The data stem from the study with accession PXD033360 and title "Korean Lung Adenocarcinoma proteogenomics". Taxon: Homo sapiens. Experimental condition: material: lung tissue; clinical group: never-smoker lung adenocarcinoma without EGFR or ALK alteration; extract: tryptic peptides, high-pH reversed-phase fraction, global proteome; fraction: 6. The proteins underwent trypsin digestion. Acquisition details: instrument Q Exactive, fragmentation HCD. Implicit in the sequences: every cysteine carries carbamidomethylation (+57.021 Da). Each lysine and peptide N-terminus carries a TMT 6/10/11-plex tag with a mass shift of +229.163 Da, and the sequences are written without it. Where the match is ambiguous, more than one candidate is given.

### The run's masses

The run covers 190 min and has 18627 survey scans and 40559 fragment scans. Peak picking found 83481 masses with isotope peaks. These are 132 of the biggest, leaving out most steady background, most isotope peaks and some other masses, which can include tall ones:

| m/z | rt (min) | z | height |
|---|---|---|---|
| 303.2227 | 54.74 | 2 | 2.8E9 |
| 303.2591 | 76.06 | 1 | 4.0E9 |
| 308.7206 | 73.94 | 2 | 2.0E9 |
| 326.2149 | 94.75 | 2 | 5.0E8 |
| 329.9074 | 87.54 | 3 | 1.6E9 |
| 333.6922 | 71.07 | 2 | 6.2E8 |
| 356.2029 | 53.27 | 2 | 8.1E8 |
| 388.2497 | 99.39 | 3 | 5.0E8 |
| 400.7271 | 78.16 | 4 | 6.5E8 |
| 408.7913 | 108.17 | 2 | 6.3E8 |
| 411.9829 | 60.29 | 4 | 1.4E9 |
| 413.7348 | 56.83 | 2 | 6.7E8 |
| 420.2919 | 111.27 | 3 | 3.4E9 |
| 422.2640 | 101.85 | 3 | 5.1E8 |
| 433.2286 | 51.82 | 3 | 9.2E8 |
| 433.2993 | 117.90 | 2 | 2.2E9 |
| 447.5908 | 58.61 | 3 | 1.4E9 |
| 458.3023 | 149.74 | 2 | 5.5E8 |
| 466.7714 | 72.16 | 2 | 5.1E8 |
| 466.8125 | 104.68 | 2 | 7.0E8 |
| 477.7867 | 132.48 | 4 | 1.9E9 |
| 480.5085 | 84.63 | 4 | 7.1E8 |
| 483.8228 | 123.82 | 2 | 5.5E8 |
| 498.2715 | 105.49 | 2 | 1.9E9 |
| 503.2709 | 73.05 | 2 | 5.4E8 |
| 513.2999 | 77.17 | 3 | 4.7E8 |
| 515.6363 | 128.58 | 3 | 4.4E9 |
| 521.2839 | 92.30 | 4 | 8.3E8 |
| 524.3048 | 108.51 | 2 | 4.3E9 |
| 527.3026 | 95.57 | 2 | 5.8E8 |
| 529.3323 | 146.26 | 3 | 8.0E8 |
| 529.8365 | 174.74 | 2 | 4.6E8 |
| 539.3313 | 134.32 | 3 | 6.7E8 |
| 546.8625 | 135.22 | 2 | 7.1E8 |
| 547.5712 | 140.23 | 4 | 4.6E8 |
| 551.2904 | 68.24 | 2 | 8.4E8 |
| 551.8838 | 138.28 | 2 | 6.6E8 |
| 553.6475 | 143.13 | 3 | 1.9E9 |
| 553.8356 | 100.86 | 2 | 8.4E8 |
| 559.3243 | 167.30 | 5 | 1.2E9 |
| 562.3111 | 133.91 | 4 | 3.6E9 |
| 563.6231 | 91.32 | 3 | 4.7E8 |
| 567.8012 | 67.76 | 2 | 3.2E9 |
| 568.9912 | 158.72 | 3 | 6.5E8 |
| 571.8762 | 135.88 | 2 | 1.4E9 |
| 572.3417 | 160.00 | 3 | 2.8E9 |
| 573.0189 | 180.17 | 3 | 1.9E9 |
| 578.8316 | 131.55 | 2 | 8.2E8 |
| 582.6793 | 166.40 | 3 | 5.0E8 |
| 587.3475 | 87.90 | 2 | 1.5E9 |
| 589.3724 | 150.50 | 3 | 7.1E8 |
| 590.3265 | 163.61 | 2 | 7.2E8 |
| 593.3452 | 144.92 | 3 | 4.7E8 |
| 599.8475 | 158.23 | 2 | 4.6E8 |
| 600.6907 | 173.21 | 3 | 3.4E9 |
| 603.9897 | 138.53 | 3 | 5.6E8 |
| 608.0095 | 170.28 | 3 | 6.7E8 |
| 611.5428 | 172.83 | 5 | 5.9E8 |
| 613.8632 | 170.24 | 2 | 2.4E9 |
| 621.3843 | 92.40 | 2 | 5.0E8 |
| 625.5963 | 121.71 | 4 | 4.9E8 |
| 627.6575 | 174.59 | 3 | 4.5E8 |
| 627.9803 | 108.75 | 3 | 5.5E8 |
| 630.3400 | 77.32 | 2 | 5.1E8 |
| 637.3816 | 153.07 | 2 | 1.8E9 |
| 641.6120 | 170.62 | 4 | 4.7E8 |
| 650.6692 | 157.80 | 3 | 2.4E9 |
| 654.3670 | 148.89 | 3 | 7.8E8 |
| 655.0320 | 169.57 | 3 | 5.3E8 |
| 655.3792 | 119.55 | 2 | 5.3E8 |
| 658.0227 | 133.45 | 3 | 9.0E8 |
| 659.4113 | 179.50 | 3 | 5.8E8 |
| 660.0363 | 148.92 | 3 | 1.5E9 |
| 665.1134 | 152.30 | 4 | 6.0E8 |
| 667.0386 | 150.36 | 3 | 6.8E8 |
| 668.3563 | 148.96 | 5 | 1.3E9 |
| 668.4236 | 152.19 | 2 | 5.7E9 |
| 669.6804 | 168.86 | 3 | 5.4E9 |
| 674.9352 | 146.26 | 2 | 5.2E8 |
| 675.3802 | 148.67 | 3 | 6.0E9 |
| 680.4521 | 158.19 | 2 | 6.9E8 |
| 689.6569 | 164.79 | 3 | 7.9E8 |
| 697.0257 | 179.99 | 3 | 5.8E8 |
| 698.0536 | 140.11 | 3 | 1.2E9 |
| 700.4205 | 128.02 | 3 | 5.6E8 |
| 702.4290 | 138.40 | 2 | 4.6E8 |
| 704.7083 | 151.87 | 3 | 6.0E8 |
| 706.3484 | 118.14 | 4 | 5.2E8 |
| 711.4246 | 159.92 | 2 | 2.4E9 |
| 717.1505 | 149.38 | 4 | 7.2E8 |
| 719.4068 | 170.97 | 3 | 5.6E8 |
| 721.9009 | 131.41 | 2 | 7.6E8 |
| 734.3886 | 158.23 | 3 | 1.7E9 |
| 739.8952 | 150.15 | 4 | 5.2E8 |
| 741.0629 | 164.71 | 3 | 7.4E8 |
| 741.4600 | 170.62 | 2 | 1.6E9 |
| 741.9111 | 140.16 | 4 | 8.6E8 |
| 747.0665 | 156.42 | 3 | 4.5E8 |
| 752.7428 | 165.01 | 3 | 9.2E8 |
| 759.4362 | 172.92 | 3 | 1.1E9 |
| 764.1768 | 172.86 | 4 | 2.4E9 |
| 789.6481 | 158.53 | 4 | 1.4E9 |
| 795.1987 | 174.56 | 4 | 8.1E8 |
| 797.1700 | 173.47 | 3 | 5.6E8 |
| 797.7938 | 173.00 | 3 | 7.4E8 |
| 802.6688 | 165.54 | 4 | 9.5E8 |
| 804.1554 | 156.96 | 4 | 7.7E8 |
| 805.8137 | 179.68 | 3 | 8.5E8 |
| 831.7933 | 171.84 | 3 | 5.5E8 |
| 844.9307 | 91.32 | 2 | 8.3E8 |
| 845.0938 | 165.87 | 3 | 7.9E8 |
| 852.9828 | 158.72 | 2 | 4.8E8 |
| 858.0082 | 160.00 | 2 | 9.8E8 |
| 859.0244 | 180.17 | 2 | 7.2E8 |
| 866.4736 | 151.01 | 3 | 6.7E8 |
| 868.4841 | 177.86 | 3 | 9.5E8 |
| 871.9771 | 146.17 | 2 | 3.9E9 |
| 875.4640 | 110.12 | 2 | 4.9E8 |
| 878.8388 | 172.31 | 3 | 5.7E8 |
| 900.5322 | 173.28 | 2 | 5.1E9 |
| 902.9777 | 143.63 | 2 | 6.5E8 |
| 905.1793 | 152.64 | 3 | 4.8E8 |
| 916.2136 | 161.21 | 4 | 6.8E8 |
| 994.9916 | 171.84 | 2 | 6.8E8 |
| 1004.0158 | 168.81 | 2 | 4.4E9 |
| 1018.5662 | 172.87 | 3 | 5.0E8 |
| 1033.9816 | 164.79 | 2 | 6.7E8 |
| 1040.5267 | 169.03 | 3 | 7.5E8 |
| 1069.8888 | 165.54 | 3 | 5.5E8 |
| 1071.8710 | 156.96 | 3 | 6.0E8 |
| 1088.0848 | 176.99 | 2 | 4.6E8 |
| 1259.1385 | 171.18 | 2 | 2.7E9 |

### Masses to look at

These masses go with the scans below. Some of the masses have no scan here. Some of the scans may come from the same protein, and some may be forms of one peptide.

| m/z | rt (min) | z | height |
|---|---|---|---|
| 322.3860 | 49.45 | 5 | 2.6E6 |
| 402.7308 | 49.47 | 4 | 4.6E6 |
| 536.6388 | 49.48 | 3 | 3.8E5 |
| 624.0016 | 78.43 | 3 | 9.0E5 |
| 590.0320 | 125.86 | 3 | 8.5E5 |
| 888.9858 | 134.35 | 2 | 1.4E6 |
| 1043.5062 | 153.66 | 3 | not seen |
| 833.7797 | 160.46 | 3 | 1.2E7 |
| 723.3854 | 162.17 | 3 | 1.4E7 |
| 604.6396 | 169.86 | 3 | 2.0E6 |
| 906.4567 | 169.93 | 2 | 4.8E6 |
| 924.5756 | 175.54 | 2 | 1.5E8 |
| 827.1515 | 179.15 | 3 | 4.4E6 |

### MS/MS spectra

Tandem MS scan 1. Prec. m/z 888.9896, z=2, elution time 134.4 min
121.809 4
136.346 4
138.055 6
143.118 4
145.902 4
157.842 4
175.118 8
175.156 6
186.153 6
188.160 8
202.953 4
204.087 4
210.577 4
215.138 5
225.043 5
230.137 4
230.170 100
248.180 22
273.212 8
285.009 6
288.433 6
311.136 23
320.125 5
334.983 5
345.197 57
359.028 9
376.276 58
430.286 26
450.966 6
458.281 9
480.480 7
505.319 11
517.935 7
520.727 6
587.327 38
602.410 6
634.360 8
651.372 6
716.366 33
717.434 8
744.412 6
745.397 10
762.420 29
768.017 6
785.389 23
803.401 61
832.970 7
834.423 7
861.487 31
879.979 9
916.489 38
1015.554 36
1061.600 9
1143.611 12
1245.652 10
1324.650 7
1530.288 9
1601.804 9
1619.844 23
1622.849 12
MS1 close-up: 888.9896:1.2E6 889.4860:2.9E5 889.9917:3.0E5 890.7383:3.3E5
Interpreted peaks:
mz,ion
230.170,tag ion
345.197,b1
376.276,y1
430.286,a2
458.281,b2
505.319,y2
587.327,b3
634.360,y3
716.366,b4
744.412,y4-H2O
745.397,y4-NH3
762.420,y4
785.389,b5-H2O
803.401,b5
861.487,y5
879.979,precursor-H2O^2
916.489,b6
1015.554,b7
1061.600,y7
1143.611,b8
Candidate sequences:
  DLEESIVQEEK - very likely
From: TBC1 domain family member 2B (TBC1D2B, Q9UPU7)

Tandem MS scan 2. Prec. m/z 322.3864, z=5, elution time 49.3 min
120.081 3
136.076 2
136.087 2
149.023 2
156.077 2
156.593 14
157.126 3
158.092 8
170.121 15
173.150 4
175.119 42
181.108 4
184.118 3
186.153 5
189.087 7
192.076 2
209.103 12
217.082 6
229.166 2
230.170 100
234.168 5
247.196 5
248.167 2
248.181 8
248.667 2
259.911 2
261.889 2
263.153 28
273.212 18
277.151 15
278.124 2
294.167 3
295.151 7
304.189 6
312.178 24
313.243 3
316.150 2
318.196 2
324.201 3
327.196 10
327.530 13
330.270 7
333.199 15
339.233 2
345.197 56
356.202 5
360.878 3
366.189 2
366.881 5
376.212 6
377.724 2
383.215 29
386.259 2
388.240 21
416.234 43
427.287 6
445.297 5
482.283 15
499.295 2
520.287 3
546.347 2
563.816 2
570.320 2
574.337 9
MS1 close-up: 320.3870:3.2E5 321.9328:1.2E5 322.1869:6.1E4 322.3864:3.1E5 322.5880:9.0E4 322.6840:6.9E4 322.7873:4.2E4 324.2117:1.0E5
Interpreted peaks:
mz,ion
156.593,y2^2
158.092,y1-NH3
175.119,y1
181.108,int AH-CO
189.087,int SE-CO
209.103,int AH
217.082,int SE
230.170,tag ion
277.151,b3^2
294.167,y2-H2O
295.151,y2-NH3
304.189,b4^3
312.178,y2
316.150,int SEV
333.199,b5^3
345.197,b1
366.189,y3-NH3
376.212,b6^3
383.215,y3
388.240,a2
416.234,b2
427.287,int KS-H2O
445.297,int KS
482.283,y4
499.295,b5^2
563.816,b6^2
574.337,int KSE
Candidate sequences:
  DAHKSEVAHR - near certain
From: Albumin (ALB, P02768)

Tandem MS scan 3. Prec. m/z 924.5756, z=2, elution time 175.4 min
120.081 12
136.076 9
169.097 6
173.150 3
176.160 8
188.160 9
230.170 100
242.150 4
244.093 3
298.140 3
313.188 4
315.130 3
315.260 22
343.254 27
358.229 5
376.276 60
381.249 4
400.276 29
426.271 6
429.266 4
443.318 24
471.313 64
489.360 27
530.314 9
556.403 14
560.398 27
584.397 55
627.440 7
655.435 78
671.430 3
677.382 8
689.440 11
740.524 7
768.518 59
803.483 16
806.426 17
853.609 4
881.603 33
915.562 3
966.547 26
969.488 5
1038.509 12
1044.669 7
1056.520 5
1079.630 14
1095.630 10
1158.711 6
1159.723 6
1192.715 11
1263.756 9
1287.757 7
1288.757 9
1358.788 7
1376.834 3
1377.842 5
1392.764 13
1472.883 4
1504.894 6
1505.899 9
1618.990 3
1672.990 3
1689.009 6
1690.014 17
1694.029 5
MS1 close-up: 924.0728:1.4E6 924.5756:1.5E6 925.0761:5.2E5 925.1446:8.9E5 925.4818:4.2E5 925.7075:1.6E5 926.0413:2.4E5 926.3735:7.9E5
Interpreted peaks: none
Candidate sequences: no confident match

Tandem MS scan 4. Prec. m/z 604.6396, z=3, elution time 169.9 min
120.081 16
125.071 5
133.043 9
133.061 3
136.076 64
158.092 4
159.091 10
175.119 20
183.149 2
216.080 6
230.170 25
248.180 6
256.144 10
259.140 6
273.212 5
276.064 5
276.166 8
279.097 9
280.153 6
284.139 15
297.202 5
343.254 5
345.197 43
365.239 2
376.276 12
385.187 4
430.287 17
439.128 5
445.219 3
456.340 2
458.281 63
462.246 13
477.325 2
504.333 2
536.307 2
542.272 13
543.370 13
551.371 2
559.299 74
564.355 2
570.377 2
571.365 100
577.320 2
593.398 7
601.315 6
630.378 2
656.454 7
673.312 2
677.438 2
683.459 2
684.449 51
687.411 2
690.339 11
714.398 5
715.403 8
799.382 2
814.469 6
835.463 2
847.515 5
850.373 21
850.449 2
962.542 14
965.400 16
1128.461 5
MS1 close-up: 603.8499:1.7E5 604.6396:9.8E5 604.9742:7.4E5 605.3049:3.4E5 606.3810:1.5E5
Interpreted peaks:
mz,ion
133.043,imm. C(cam)
136.076,imm. Y
158.092,y1-NH3
159.091,imm. W
175.119,y1
230.170,tag ion
256.144,int PW-CO
259.140,y2-NH3
276.064,int DC
276.166,y2
279.097,int YD
280.153,y4^2
284.139,int PW
345.197,b1
385.187,int PWT
430.287,a2
439.128,int YDC
445.219,y3-NH3
458.281,b2
462.246,y3
542.272,y4-NH3
543.370,a3
559.299,y4
571.365,b3
656.454,a4
673.312,y5-NH3
684.449,b4
690.339,y5
847.515,b5
850.373,y6
962.542,b6
965.400,y7
1128.461,y8
Candidate sequences:
  DLLLYDCMPWTR - near certain
From: Beta-2-syntrophin (SNTB2, Q13425)

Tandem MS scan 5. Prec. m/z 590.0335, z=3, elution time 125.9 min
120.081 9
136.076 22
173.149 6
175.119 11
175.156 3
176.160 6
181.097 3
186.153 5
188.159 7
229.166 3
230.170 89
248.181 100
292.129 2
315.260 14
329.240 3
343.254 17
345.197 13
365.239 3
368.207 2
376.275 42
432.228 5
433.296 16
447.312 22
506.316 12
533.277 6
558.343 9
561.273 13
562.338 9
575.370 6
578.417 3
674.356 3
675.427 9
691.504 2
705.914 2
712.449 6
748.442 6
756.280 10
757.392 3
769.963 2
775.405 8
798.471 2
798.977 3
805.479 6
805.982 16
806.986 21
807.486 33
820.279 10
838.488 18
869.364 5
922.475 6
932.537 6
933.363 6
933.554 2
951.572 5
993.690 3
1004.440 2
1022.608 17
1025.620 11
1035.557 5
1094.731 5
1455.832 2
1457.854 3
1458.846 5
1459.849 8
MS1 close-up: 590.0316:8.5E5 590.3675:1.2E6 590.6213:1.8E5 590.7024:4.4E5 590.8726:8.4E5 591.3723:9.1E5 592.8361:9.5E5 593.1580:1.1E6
Interpreted peaks:
mz,ion
120.081,imm. F
230.170,tag ion
345.197,b1
376.275,y1
432.228,b2
533.277,a3
561.273,b3
674.356,b4
712.449,y8^2
757.392,b5-H2O
775.405,b5
922.475,b6
993.690,y4
1035.557,b7
1094.731,y5
Candidate sequences:
  DSEITFIKK - near certain
From: Complement C5 (C5, P01031)

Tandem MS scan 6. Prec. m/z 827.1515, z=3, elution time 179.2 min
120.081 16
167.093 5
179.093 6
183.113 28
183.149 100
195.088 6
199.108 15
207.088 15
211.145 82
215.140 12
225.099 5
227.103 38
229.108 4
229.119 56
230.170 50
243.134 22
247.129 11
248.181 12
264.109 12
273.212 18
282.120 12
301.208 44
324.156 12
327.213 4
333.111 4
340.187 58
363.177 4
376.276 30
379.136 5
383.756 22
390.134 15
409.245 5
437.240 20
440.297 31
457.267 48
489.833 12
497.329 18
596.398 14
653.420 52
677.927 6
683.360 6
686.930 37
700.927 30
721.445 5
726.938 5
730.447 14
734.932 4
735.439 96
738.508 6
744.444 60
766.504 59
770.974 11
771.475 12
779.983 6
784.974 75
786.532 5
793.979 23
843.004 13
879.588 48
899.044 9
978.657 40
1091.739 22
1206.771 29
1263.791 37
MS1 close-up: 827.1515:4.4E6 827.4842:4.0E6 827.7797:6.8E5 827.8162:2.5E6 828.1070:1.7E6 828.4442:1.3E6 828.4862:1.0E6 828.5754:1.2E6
Interpreted peaks:
mz,ion
167.093,int GH-CO
183.149,int PL-CO
195.088,int GH
199.108,int PE-CO
207.088,int HS-H2O
211.145,int PL
215.140,int LE-CO
225.099,int HS
227.103,int PE
229.119,y2-H2O
230.170,tag ion
243.134,int LE
247.129,y2
264.109,int GHS-H2O
273.212,a1
282.120,int GHS
301.208,b1
324.156,int PEP
340.187,int LPE
437.240,int PLPE
457.267,y4
497.329,b3
596.398,b4
653.420,b5
683.360,y6
700.927,b12^2
735.439,b13-H2O^2
738.508,a6
744.444,b13^2
766.504,b6
784.974,b14-H2O^2
793.979,b14^2
879.588,b7
899.044,b16^2
978.657,b8
1091.739,b9
1206.771,b10
1263.791,b11
Candidate sequences:
  APVVGILVLDGHSVPLPEPLEV - near certain
From: LLGL scribble cell polarity complex component 2 (LLGL2, Q6P1M3)

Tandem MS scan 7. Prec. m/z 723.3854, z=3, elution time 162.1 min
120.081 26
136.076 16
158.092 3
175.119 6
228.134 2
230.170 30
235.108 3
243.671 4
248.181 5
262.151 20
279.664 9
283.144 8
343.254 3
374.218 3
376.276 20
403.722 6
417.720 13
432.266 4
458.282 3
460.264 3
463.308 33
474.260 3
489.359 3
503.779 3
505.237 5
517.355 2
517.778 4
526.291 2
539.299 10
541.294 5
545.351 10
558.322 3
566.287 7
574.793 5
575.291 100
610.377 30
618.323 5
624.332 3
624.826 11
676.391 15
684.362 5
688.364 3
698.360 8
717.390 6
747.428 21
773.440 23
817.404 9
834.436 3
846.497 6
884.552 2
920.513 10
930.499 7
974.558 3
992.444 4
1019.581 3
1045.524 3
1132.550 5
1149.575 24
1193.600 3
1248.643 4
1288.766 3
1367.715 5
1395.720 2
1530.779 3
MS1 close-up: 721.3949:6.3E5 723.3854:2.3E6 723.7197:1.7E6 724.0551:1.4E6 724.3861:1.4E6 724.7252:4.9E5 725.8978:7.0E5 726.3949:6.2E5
Interpreted peaks:
mz,ion
120.081,imm. F
136.076,imm. Y
230.170,tag ion
235.108,int FS
279.664,b3^2
376.276,y1
417.720,b5^2
463.308,y2
474.260,b6^2
517.778,b7^2
541.294,b3-NH3
558.322,b3
566.287,b8-H2O^2
575.291,b8^2
610.377,y3
624.826,b9^2
688.364,b4-NH3
698.360,b10^2
717.390,precursor-H2O^3
773.440,y4
817.404,b5-NH3
834.436,b5
920.513,y5
1019.581,y6
1132.550,b8-NH3
1149.575,b8
1248.643,b9
1367.715,a10
1395.720,b10
Candidate sequences:
  GRDFELSDVFYFSK - near certain
From: Glycerol-3-phosphate acyltransferase 3 (GPAT3, Q53EU6)

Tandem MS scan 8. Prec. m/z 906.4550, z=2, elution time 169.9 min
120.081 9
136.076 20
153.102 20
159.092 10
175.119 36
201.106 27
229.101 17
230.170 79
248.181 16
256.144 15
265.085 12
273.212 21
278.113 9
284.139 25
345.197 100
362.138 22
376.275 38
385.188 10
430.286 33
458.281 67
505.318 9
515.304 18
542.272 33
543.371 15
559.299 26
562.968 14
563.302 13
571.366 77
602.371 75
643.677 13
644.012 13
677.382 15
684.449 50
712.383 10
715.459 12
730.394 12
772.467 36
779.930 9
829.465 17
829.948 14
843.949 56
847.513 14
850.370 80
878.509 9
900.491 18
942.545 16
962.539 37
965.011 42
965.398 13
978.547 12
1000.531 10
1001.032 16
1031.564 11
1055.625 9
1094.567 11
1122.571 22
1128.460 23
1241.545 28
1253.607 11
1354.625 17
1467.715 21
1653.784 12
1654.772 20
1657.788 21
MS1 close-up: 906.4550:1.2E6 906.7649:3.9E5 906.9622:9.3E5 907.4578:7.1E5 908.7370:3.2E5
Same neutral mass as scan 4, at another charge and at about the same time. Recurring here: that scan's b4, b5, b6, y1, y4, y6, y7 and y8.
Interpreted peaks:
mz,ion
136.076,imm. Y
159.092,imm. W
175.119,y1
201.106,int MP-CO
229.101,int MP
230.170,tag ion
256.144,int PW-CO
284.139,int PW
345.197,b1
385.188,int PWT
430.286,a2
458.281,b2
542.272,y4-NH3
543.371,a3
559.299,y4
571.366,b3
684.449,b4
847.513,b5
850.370,y6
962.539,b6
965.398,y7
1122.571,b7
1128.460,y8
1241.545,y9
1253.607,b8
1354.625,y10
1467.715,y11
Candidate sequences:
  DLLLYDCMPWTR - near certain
From: Beta-2-syntrophin (SNTB2, Q13425)

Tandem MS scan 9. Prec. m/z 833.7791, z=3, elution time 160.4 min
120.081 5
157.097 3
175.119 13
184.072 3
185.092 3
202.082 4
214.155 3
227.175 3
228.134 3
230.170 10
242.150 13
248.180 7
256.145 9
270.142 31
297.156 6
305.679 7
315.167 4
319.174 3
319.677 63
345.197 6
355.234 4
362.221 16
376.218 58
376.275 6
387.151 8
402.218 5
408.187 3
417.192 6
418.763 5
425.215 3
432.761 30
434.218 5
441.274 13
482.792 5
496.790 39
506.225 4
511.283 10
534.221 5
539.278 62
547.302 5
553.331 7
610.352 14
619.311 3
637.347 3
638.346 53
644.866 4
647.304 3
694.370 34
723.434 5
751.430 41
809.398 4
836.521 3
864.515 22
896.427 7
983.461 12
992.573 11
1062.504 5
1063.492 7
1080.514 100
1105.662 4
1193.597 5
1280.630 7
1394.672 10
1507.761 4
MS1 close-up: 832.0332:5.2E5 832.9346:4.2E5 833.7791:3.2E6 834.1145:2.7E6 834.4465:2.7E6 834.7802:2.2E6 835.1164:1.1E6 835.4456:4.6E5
Interpreted peaks:
mz,ion
120.081,imm. F
157.097,int PS-CO
175.119,y1
184.072,int NS-H2O
185.092,int PS
202.082,int NS
214.155,int LQ-CO
227.175,int IL
228.134,int LN
230.170,tag ion
242.150,int LQ
270.142,b3^2
297.156,int LNS-H2O
315.167,int LNS
319.677,b4^2
345.197,b1
355.234,int ILQ
376.218,b5^2
387.151,int PSSD
402.218,b2
417.192,y3-NH3
432.761,b6^2
434.218,y3
496.790,b7^2
511.283,a3
534.221,int PSSDF
539.278,b3
547.302,y4
553.331,b8^2
610.352,b9^2
638.346,b4
644.866,b10-H2O^2
647.304,int PSSDFL
694.370,y5
723.434,a5
751.430,b5
809.398,y6
836.521,a6
864.515,b6
896.427,y7
983.461,y8
992.573,b7
1062.504,y9-H2O
1063.492,y9-NH3
1080.514,y9
1105.662,b8
1193.597,y10
1280.630,y11
1394.672,y12
1507.761,y13
Candidate sequences:
  DGHVILQLNSIPSSDFLCVR - near certain
From: Complement C5 (C5, P01031)

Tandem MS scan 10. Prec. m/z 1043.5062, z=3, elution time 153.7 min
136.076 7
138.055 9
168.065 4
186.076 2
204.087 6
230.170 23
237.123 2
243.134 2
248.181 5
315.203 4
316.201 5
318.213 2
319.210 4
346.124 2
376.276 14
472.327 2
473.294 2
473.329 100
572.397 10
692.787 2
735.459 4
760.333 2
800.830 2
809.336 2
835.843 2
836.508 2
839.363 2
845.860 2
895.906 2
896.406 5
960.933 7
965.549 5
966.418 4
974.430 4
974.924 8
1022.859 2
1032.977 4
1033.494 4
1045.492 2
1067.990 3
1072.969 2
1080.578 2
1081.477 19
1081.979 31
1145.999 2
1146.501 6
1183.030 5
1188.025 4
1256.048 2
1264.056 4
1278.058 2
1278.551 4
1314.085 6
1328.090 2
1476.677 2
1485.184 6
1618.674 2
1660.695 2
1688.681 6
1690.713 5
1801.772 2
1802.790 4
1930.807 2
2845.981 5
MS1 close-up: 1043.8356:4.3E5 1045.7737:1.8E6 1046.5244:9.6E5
Interpreted peaks: none
Candidate sequences: not identified

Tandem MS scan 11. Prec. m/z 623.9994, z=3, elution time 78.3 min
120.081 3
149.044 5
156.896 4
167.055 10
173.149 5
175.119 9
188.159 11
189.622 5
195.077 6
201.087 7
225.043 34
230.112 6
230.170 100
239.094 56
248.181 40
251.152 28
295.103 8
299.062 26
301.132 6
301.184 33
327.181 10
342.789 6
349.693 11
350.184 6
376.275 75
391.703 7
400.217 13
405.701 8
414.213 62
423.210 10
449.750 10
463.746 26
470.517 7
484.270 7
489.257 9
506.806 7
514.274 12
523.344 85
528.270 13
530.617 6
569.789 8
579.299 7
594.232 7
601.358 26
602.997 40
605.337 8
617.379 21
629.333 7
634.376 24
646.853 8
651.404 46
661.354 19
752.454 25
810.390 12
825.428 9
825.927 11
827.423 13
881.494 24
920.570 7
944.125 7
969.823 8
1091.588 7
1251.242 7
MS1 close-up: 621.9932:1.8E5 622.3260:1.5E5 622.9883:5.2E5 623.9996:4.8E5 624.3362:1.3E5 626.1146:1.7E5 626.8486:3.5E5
Interpreted peaks: none
Candidate sequences: unidentified

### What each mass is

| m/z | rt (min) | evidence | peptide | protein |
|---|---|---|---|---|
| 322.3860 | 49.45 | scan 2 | DAHKSEVAHR | ALB |
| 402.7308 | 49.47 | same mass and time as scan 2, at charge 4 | DAHKSEVAHR | ALB |
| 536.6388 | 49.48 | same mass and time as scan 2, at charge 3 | DAHKSEVAHR | ALB |
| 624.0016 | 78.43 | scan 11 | unknown | - |
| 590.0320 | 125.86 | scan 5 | DSEITFIKK | C5 |
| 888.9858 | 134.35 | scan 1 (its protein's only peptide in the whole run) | DLEESIVQEEK | TBC1D2B (rests on one peptide) |
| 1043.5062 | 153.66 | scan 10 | unknown | - |
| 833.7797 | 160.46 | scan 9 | DGHVILQLNSIPSSDFLCVR | C5 |
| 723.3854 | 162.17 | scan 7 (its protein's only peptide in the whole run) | GRDFELSDVFYFSK | GPAT3 (rests on one peptide) |
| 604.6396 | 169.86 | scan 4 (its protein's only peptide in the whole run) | DLLLYDCMPWTR | SNTB2 (rests on one peptide) |
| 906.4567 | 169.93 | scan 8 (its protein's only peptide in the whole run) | DLLLYDCMPWTR | SNTB2 (rests on one peptide) |
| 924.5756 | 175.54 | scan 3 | unknown | - |
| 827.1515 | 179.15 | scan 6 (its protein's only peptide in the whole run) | APVVGILVLDGHSVPLPEPLEV | LLGL2 (rests on one peptide) |

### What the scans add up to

- Scans 5 and 9: 2 peptides of Complement C5 (C5, P01031). These scans cover residues 1457-1476 and 1595-1603 of its 1676 residues.